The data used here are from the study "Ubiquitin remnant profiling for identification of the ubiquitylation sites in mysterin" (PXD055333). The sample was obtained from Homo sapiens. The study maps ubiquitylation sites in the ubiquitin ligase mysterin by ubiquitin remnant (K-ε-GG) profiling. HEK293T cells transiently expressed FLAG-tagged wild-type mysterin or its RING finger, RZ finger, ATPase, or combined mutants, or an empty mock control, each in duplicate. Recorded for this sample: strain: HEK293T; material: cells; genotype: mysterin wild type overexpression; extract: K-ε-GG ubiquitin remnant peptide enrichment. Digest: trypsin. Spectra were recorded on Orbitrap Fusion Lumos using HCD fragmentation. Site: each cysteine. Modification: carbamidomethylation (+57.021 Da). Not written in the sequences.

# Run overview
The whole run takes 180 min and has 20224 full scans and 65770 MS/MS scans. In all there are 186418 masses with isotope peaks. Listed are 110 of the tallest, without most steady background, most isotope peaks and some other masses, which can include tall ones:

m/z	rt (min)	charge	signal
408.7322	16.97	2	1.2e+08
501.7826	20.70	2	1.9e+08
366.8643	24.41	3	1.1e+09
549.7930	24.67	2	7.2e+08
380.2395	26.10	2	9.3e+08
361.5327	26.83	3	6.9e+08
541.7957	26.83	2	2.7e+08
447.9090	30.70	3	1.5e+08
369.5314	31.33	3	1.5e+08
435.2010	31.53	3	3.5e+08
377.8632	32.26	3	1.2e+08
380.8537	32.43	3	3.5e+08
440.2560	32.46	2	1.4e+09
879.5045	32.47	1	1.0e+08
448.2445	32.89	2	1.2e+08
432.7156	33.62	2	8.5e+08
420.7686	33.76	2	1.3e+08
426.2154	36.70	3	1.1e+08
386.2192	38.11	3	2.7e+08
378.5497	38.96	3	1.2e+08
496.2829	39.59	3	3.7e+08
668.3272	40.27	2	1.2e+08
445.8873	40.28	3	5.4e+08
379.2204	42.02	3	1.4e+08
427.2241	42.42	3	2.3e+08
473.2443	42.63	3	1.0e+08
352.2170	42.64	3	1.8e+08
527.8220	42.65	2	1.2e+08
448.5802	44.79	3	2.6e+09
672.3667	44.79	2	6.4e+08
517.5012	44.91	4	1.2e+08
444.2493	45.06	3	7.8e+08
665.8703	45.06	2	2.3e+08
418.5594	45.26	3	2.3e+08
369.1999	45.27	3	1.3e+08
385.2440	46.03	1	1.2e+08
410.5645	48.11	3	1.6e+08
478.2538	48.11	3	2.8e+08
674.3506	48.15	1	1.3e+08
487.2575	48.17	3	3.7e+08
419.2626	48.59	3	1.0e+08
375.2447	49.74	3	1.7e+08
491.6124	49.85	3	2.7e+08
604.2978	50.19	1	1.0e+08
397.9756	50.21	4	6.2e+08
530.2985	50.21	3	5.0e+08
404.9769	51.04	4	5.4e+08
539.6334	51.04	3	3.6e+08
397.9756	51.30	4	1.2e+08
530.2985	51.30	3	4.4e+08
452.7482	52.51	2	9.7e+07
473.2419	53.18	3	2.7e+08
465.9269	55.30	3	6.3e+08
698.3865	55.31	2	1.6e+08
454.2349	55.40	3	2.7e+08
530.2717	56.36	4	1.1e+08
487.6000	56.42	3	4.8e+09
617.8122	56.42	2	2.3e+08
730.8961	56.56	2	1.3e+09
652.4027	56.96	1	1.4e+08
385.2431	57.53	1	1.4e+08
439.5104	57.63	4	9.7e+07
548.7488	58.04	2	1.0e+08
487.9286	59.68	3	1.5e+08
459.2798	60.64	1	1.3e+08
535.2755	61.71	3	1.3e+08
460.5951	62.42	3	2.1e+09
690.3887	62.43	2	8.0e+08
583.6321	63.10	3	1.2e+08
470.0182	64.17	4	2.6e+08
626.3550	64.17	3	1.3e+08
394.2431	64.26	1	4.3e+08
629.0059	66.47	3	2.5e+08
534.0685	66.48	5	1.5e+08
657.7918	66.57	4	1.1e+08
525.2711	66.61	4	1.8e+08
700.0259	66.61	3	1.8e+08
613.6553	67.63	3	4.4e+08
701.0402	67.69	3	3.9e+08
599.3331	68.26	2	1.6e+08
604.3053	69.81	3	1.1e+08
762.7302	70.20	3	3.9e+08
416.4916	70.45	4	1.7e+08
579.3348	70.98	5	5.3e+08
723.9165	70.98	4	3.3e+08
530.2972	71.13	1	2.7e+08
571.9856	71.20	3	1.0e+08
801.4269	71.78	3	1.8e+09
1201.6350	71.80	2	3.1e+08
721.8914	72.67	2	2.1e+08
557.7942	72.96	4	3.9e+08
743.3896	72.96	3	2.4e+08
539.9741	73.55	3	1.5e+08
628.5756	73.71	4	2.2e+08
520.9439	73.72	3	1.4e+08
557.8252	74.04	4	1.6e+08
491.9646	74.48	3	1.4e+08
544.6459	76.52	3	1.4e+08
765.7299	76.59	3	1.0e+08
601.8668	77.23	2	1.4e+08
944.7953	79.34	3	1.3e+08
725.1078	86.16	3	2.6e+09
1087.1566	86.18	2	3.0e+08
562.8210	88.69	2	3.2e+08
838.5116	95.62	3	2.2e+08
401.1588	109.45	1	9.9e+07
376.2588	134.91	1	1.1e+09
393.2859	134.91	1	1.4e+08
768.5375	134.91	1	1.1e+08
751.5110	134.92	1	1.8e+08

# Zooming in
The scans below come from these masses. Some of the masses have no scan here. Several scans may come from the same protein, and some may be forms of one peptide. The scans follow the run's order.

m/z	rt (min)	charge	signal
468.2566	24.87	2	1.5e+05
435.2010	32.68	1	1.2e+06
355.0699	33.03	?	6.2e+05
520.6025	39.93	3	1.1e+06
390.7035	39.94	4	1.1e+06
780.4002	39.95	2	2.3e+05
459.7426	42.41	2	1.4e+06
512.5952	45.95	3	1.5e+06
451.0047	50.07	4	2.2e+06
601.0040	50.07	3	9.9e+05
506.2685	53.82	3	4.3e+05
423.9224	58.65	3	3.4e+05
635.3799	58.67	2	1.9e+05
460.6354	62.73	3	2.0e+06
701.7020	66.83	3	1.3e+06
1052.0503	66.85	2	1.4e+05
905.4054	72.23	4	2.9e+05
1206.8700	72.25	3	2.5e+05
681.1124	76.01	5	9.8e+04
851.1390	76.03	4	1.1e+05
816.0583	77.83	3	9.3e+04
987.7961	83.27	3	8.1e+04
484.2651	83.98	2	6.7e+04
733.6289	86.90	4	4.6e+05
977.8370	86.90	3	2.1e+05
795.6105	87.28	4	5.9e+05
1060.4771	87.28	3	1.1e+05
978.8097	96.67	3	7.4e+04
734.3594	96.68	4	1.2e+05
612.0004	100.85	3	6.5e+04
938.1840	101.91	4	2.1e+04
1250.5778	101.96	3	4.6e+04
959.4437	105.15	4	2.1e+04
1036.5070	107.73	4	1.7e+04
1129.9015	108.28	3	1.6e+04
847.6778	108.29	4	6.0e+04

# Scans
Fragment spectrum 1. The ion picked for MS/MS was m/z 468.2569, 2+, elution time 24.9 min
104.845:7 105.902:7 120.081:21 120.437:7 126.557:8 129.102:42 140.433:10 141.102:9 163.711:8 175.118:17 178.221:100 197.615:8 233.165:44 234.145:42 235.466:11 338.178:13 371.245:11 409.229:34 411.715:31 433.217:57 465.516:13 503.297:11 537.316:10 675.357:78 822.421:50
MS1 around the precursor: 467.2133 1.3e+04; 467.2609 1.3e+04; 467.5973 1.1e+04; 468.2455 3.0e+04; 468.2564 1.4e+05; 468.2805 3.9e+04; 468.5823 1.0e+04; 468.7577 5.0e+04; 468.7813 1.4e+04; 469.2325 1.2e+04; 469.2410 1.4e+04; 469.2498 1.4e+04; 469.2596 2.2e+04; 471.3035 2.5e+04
Peptide call: IFK[GG]SGNR
Est. probability: 0.75
Competing matches: none close
Assignments:
120.081,immonium F
175.118,y1
233.165,a2
338.178,y5^2+
411.715,y6^2+
433.217,y4
503.297,b3
675.357,y5
822.421,y6

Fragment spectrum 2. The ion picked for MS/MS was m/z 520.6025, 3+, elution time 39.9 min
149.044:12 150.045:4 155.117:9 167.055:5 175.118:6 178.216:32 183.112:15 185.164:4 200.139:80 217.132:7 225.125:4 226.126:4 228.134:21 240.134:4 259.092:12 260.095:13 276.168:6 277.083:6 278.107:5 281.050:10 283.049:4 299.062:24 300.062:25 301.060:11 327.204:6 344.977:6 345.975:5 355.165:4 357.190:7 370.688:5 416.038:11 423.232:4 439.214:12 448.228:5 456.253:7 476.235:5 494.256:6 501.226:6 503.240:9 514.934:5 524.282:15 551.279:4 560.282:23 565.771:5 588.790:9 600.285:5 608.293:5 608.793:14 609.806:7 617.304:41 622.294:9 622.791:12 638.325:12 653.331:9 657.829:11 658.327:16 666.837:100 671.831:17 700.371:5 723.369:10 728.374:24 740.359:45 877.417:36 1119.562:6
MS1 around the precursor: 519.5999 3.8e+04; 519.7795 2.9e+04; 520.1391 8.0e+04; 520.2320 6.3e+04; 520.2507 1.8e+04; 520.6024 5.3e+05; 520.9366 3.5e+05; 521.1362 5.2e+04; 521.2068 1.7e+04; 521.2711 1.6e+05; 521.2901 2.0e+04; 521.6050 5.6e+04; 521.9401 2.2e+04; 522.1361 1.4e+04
Peptide call: NLVNK[GG]HSETFTR
Est. probability: 0.99
Competing matches: none close
Assignments:
175.118,y1
200.139,a2
228.134,b2
276.168,y2
327.204,b3
357.190,int NK[GG]
370.688,y6^2+
423.232,y3
439.214,y7^2+
514.934,parent-NH3^3+
524.282,y4
551.279,y8-H2O^2+
560.282,y8^2+
608.293,y9-H2O^2+
608.793,y9-NH3^2+
617.304,y9^2+
653.331,y5
657.829,y10-H2O^2+
658.327,y10-NH3^2+
666.837,y10^2+
723.369,y11^2+
740.359,y6
877.417,y7
1119.562,y8

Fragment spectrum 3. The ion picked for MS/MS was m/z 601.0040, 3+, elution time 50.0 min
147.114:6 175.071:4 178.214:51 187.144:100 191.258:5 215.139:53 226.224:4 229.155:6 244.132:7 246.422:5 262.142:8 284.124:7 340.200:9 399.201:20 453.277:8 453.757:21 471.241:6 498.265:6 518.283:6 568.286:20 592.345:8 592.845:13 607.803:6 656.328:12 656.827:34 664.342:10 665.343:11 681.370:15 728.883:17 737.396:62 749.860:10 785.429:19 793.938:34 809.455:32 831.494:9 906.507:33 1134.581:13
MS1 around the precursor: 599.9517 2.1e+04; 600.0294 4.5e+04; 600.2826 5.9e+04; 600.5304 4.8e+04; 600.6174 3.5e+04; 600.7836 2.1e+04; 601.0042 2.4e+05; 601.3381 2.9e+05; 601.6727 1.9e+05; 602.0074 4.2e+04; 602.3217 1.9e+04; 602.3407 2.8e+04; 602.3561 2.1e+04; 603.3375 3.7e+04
Peptide call: TILPK[GG]NNPPTIVHDK
Est. probability: 0.99
Competing matches: none close
Assignments:
147.114,y1
187.144,a2
215.139,b2
244.132,y2-H2O
262.142,y2
340.200,int PK[GG]
399.201,y3
453.757,y8^2+
498.265,y4
568.286,int PK[GG]NN
665.343,int PK[GG]NNP
728.883,y12-NH3^2+
737.396,y12^2+
785.429,y13-NH3^2+
793.938,y13^2+
809.455,y7
906.507,y8
1134.581,y10

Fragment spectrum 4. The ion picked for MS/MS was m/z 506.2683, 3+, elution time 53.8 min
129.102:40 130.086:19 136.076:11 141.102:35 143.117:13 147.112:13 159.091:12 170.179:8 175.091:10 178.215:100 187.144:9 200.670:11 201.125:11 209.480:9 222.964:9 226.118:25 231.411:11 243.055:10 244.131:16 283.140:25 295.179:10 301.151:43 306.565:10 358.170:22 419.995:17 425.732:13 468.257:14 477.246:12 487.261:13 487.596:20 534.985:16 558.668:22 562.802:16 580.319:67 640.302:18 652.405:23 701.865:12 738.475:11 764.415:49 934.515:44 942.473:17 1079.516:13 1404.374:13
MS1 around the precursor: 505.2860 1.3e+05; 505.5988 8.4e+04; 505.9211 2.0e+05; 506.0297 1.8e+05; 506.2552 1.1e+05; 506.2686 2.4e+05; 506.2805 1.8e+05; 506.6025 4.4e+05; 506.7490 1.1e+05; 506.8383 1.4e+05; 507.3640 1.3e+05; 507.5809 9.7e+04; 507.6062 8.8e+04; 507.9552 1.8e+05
Peptide call: K[GG]DPQGLGLHFYK
Est. probability: 0.90
Competing matches: none close
Assignments:
129.102,y1-H2O
130.086,y1-NH3
136.076,immonium Y
147.112,y1
283.140,b4-H2O^2+
358.170,b2
580.319,y10^2+
640.302,b5
764.415,y6
934.515,y8

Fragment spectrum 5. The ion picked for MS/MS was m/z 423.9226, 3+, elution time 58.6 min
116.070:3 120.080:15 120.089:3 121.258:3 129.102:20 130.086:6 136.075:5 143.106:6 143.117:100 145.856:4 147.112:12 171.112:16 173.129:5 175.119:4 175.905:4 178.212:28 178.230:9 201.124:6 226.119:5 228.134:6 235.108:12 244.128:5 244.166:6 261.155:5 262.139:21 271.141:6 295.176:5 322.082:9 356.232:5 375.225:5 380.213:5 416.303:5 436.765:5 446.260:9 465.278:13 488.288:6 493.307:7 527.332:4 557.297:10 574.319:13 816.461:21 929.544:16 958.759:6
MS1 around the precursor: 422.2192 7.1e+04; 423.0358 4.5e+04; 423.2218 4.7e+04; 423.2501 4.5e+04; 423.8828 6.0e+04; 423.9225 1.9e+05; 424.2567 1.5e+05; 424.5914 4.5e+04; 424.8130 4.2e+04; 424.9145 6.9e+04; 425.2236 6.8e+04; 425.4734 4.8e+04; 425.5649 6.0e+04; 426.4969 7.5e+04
Peptide call: GIGILK[GG]QAIDK
Est. probability: 0.99
Competing matches: none close
Assignments:
129.102,y1-H2O
130.086,y1-NH3
143.117,a2
147.112,y1
171.112,b2
228.134,b3
244.128,y2-H2O
262.139,y2
356.232,int LK[GG]
375.225,y3
446.260,y4
465.278,y7^2+
557.297,y5-NH3
574.319,y5
816.461,y6
929.544,y7

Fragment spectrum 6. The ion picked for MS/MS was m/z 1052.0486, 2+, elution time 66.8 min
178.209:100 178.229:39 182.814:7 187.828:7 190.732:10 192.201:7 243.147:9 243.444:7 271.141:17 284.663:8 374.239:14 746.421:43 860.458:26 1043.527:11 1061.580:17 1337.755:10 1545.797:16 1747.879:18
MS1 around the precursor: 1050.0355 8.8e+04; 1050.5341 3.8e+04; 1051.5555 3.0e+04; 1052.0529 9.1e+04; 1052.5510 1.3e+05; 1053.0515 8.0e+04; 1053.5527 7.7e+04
Peptide call: LK[GG]AMDQEITVNPQFVQK
Est. probability: 0.90
Competing matches: none close
Assignments:
374.239,y3
746.421,y6
860.458,y7
1043.527,b8
1545.797,y13
1747.879,y15

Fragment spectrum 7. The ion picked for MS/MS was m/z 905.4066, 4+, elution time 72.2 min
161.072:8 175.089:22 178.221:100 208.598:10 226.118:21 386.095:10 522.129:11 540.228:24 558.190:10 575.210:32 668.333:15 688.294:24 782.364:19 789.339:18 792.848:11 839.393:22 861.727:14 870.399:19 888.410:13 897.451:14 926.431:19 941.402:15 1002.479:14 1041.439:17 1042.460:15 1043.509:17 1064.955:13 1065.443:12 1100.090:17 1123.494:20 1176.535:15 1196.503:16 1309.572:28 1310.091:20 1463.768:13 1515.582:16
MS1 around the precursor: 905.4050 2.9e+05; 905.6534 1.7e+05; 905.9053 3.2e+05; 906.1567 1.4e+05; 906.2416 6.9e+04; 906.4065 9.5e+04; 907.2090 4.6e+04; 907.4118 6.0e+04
Peptide call: AMDQEITVNPQFVQK[GG]SMGSQEDDSGNKPSSYS
Est. probability: 0.85
Competing matches: none close
Assignments:
175.089,a2
226.118,int PQ
540.228,y5
558.190,b5-NH3
575.210,b5
668.333,y6
688.294,b6
782.364,y7
789.339,b7
839.393,y8
870.399,b8-H2O
888.410,b8
926.431,y9
1041.439,y10
1064.955,y19-NH3^2+
1196.503,y21^2+

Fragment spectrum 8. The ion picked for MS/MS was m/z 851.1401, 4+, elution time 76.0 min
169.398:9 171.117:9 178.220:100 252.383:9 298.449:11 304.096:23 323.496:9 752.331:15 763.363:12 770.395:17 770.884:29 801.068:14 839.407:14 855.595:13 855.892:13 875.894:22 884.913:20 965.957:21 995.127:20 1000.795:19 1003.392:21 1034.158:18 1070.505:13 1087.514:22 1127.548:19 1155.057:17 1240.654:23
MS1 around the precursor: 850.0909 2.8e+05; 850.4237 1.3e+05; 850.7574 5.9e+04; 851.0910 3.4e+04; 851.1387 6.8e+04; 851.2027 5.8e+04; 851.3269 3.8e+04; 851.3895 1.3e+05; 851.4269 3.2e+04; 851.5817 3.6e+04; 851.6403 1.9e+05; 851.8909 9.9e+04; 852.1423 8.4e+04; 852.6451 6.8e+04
Peptide call: DGMVSFHDNPEK[GG]YNNPAMLHNIDQEMLK
Est. probability: 0.90
Competing matches: none close
Assignments:
304.096,b3
763.363,y6
965.957,y16^2+
1003.392,b9
1127.548,y9

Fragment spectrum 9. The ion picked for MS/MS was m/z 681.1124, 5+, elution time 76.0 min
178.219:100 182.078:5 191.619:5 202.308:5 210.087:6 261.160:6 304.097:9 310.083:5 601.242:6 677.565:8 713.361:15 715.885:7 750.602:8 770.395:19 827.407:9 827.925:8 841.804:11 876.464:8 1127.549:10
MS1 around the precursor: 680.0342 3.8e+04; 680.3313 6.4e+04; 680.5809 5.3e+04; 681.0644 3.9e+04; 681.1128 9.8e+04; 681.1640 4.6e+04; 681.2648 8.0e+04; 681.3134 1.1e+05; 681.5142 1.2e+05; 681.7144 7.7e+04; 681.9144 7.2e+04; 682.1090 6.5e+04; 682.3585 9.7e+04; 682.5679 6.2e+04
Peptide call: DGMVSFHDNPEK[GG]YNNPAMLHNIDQEMLK
Est. probability: 0.60
Competing matches: none close
Assignments:
304.097,b3
713.361,y12-NH3^2+
770.395,y13^2+
827.407,y14^2+
876.464,y7
1127.549,y9

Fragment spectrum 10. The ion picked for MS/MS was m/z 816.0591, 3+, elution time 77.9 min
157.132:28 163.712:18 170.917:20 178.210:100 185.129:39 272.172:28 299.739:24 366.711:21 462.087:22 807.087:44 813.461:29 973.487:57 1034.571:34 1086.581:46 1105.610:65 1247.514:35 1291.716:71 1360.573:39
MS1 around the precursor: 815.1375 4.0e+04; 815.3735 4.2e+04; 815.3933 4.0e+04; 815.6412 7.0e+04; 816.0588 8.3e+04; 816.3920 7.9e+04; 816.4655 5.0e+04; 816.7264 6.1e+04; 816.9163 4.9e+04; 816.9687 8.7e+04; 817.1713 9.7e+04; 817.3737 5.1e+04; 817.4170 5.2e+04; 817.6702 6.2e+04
Peptide call: NCNHFSSALSEILCGK[GG]EIPR
Est. probability: 0.90
Competing matches: none close
Assignments:
272.172,y2
813.461,y6
973.487,y7
1086.581,y8
1247.514,b11

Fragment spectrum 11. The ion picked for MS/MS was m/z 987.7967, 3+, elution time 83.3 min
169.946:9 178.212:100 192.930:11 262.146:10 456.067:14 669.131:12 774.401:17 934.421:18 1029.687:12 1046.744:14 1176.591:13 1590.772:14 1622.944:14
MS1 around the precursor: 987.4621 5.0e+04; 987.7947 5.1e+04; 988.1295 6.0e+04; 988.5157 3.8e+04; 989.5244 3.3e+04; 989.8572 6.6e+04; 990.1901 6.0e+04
Peptide call: YNNPAMLHNIDQEMLK[GG]CIELDER at M+1
Est. probability: 0.60
Competing matches: none close
Assignments:
774.401,y6
934.421,y7
1176.591,y8

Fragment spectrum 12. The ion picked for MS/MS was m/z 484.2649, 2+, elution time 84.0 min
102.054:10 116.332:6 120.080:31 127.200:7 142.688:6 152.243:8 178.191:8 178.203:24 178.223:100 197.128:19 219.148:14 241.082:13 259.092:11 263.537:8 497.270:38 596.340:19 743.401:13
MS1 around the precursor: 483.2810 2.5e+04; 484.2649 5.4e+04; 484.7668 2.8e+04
Peptide call: unknown

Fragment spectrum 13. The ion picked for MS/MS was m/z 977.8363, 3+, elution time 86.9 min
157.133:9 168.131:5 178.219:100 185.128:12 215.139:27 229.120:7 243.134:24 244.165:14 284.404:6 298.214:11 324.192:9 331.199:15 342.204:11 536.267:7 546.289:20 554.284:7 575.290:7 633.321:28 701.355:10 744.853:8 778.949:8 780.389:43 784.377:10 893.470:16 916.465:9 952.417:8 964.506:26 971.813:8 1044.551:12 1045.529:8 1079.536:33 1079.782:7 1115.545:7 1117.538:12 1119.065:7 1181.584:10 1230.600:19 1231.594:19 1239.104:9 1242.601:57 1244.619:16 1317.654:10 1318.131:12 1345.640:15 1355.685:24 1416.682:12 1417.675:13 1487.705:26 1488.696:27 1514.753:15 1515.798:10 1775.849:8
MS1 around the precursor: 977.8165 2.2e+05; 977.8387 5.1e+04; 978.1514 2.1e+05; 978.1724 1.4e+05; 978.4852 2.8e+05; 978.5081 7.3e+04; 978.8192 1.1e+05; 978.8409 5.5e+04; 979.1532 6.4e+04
Peptide call: AILSAK[GG]SSTAISSIAADGEFLHELEEK
Est. probability: 0.90
Competing matches: none close
Assignments:
157.133,a2
185.128,b2
298.214,b3
784.377,y6
916.465,y25^3+
1044.551,b10
1117.538,y21^2+
1230.600,y10
1231.594,y10 iso1
1317.654,y24^2+
1345.640,y11
1416.682,y12
1417.675,y12 iso1
1487.705,y13

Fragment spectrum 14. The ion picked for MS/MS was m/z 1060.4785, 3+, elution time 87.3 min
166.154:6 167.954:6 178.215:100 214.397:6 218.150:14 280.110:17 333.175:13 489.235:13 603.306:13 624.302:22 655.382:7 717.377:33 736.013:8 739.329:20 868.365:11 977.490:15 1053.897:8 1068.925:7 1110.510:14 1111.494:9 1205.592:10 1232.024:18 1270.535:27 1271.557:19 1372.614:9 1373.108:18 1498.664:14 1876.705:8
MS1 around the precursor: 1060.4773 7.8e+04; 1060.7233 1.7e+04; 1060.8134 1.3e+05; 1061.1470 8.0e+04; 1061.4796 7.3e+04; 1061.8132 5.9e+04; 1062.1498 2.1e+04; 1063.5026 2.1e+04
Peptide call: CFKPALPYLDVDMMDICK[GG]EN[Deamidated]GAYDAK
Est. probability: 0.90
Competing matches: none close
Assignments:
218.150,y2
280.110,a2
333.175,y3
489.235,int PYLD
603.306,b10^2+
624.302,y6
655.382,int PALPYL
717.377,b6
739.329,y7
868.365,y8
977.490,b8
1110.510,y9
1205.592,b10
1232.024,y20^2+
1270.535,y10
1372.614,y23^2+
1373.108,y23^2+ iso1
1498.664,y12

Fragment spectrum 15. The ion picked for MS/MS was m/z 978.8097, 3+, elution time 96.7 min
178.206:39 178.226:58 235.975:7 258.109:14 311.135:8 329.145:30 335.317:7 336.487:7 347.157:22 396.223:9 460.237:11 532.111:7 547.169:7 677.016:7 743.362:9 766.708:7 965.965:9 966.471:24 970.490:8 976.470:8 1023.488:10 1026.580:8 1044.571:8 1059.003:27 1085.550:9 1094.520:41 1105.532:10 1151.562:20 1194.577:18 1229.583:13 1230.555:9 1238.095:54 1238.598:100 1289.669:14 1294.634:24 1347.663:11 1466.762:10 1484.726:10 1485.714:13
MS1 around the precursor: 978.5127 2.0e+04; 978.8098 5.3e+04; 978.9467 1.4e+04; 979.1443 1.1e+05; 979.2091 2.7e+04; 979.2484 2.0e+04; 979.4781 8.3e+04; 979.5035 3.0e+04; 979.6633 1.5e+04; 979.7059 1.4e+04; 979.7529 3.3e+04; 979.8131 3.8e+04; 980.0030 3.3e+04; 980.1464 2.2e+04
Peptide call: SSTAISSIAADGEFLHELEEK[GG]MEVAR
Est. probability: 0.90
Competing matches: none close
Assignments:
258.109,b3-H2O
329.145,b4-H2O
347.157,b4
460.237,b5
965.965,y15^2+
1023.488,y16^2+
1059.003,y17^2+
1094.520,y18^2+
1105.532,y8
1194.577,y20^2+
1229.583,y21-NH3^2+
1238.095,y21^2+
1238.598,y21^2+ iso1
1294.634,y22^2+
1347.663,y10
1484.726,y11

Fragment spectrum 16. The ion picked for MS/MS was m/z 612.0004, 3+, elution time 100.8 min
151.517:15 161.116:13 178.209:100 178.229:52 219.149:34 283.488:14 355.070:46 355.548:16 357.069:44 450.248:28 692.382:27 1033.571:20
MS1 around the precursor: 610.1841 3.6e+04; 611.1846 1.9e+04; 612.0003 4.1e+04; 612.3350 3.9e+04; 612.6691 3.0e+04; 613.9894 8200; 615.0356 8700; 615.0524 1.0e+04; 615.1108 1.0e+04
Peptide call: FVDPSAALDLLK[GG]GAFR
Est. probability: 0.60
Competing matches: none close
Assignments:
219.149,a2
450.248,y4
692.382,y5
1033.571,y8

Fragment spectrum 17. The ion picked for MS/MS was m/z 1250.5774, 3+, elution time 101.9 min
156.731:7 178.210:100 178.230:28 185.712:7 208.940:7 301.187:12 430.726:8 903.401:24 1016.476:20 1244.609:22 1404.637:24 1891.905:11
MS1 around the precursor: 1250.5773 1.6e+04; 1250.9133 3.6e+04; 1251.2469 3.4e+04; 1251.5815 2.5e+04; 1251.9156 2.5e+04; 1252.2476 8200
Peptide call: IEK[GG]ATDGSLQSEDWALNMEICDIINETEEGPK
Est. probability: 0.60
Competing matches: none close
Assignments:
301.187,y3
903.401,y8
1016.476,y9
1244.609,b11
1404.637,y12

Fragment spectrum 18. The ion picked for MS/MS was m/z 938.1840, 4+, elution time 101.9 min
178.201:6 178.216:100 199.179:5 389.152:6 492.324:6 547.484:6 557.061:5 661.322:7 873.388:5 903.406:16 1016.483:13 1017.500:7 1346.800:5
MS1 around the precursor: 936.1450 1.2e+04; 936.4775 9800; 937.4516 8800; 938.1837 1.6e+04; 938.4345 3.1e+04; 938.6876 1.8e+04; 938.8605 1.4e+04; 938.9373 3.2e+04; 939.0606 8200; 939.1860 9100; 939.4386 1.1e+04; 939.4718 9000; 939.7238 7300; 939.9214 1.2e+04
Peptide call: IEK[GG]ATDGSLQSEDWALNMEICDIINETEEGPK
Est. probability: 0.60
Competing matches: none close
Assignments:
873.388,b15^2+
903.406,y8
1016.483,y9

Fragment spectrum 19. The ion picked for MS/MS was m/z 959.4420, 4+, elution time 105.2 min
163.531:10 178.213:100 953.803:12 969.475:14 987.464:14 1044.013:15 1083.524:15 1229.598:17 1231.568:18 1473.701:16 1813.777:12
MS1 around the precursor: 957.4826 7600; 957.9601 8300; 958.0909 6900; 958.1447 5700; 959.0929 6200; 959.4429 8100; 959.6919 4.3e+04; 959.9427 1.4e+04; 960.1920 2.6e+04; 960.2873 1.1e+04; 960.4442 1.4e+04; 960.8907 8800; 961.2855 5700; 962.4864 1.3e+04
Peptide call: ATDGSLQSEDWALNMEICDIINETEEGPK[GG]DALR
Est. probability: 0.60
Competing matches: none close
Assignments:
987.464,y16^2+
1044.013,y17^2+
1229.598,y10
1473.701,y24^2+

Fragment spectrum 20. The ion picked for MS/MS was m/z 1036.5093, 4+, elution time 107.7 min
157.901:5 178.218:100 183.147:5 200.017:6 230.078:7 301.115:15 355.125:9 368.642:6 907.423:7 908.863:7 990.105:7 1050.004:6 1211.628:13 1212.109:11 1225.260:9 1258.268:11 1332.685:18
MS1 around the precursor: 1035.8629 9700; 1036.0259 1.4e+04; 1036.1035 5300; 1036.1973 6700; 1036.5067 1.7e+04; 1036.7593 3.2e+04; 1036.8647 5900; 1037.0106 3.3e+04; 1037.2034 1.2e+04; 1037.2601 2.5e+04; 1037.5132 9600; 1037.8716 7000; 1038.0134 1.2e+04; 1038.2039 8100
Peptide call: DNAAVDGISLHLQDICPLLYSTDDAICSK[GG]ANELLQR
Est. probability: 0.60
Competing matches: none close
Assignments:
230.078,b2
301.115,b3
355.125,b4-NH3
1332.685,y10

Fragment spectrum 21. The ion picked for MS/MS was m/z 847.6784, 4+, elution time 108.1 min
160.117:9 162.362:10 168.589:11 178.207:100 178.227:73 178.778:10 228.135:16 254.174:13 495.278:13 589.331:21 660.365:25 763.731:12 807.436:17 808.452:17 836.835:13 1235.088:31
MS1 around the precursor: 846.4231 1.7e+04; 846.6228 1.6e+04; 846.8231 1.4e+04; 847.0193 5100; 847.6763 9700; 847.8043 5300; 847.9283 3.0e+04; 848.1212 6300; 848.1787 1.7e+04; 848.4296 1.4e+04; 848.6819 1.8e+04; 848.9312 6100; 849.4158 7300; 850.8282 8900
Peptide call: VQLSGPQEAEK[GG]YVLHMIEDGEIFASINQK
Est. probability: 0.60
Competing matches: none close
Assignments:
228.135,b2
495.278,int LHMI
589.331,y5
660.365,y6
807.436,y7

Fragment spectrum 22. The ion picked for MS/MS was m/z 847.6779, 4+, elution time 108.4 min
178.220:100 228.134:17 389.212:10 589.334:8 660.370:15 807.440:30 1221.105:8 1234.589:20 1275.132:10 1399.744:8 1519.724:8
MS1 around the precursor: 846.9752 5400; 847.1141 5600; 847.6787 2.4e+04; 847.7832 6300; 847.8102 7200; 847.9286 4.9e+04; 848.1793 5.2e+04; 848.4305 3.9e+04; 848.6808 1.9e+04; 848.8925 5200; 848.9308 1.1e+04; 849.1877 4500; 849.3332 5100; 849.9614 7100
Peptide call: VQLSGPQEAEK[GG]YVLHMIEDGEIFASINQK
Est. probability: 0.90
Competing matches: none close
Assignments:
228.134,b2
389.212,y3
589.334,y5
660.370,y6
807.440,y7
1234.589,b21^2+
1275.132,y21^2+

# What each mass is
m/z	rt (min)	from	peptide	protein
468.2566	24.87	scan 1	IFK[GG]SGNR (uncertain)	NUP155, if the peptide is right
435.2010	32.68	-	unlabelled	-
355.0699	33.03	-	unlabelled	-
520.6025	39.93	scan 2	NLVNK[GG]HSETFTR	COPS3
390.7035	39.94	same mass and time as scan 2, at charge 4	NLVNK[GG]HSETFTR	COPS3
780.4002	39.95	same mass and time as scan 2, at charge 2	NLVNK[GG]HSETFTR	COPS3
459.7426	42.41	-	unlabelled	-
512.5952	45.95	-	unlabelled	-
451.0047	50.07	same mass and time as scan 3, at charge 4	TILPK[GG]NNPPTIVHDK	TOM1
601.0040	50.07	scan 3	TILPK[GG]NNPPTIVHDK	TOM1
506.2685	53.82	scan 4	K[GG]DPQGLGLHFYK	NUP155
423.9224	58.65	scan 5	GIGILK[GG]QAIDK	COPS3
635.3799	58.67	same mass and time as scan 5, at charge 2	GIGILK[GG]QAIDK	COPS3
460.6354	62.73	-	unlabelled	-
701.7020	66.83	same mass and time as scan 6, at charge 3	LK[GG]AMDQEITVNPQFVQK	COPS3
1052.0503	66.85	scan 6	LK[GG]AMDQEITVNPQFVQK	COPS3
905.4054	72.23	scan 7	AMDQEITVNPQFVQK[GG]SMGSQEDDSGNKPSSYS	COPS3
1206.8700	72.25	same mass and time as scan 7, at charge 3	AMDQEITVNPQFVQK[GG]SMGSQEDDSGNKPSSYS	COPS3
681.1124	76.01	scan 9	DGMVSFHDNPEK[GG]YNNPAMLHNIDQEMLK (uncertain)	COPS3, if the peptide is right
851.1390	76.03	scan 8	DGMVSFHDNPEK[GG]YNNPAMLHNIDQEMLK	COPS3
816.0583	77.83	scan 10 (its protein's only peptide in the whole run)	NCNHFSSALSEILCGK[GG]EIPR	DESI2 (rests on one peptide)
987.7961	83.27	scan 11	YNNPAMLHNIDQEMLK[GG]CIELDER at M+1 (uncertain)	COPS3, if the peptide is right
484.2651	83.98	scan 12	unlabelled	-
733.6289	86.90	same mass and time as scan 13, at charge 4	AILSAK[GG]SSTAISSIAADGEFLHELEEK	NUP155
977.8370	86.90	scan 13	AILSAK[GG]SSTAISSIAADGEFLHELEEK	NUP155
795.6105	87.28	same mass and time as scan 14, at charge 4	CFKPALPYLDVDMMDICK[GG]EN[Deamidated]GAYDAK	COPS3
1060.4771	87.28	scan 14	CFKPALPYLDVDMMDICK[GG]EN[Deamidated]GAYDAK	COPS3
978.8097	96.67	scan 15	SSTAISSIAADGEFLHELEEK[GG]MEVAR	NUP155
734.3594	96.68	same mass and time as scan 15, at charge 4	SSTAISSIAADGEFLHELEEK[GG]MEVAR	NUP155
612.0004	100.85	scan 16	FVDPSAALDLLK[GG]GAFR (uncertain)	USP28, if the peptide is right
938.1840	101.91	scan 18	IEK[GG]ATDGSLQSEDWALNMEICDIINETEEGPK (uncertain)	TOM1, if the peptide is right
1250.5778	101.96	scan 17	IEK[GG]ATDGSLQSEDWALNMEICDIINETEEGPK (uncertain)	TOM1, if the peptide is right
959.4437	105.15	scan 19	ATDGSLQSEDWALNMEICDIINETEEGPK[GG]DALR (uncertain)	TOM1, if the peptide is right
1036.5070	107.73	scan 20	DNAAVDGISLHLQDICPLLYSTDDAICSK[GG]ANELLQR (uncertain)	NUP155, if the peptide is right
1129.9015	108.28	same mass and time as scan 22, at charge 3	VQLSGPQEAEK[GG]YVLHMIEDGEIFASINQK	COPS3
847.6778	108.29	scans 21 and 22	VQLSGPQEAEK[GG]YVLHMIEDGEIFASINQK	COPS3

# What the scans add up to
- Scans 2, 5, 6, 7, 8, 14 and 22: 7 peptides of COP9 signalosome complex subunit 3 (COPS3, Q9UNS2). These scans cover residues 120-130, 154-179, 277-288, 326-382 and 390-423 of its 423 residues. Scans 9, 11 and 21 may belong here too.
- Scans 4, 13 and 15: 3 peptides of Nuclear pore complex protein Nup155 (NUP155, O75694). These scans cover residues 940-951 and 1121-1152 of its 1391 residues. Scans 1 and 20 may belong here too.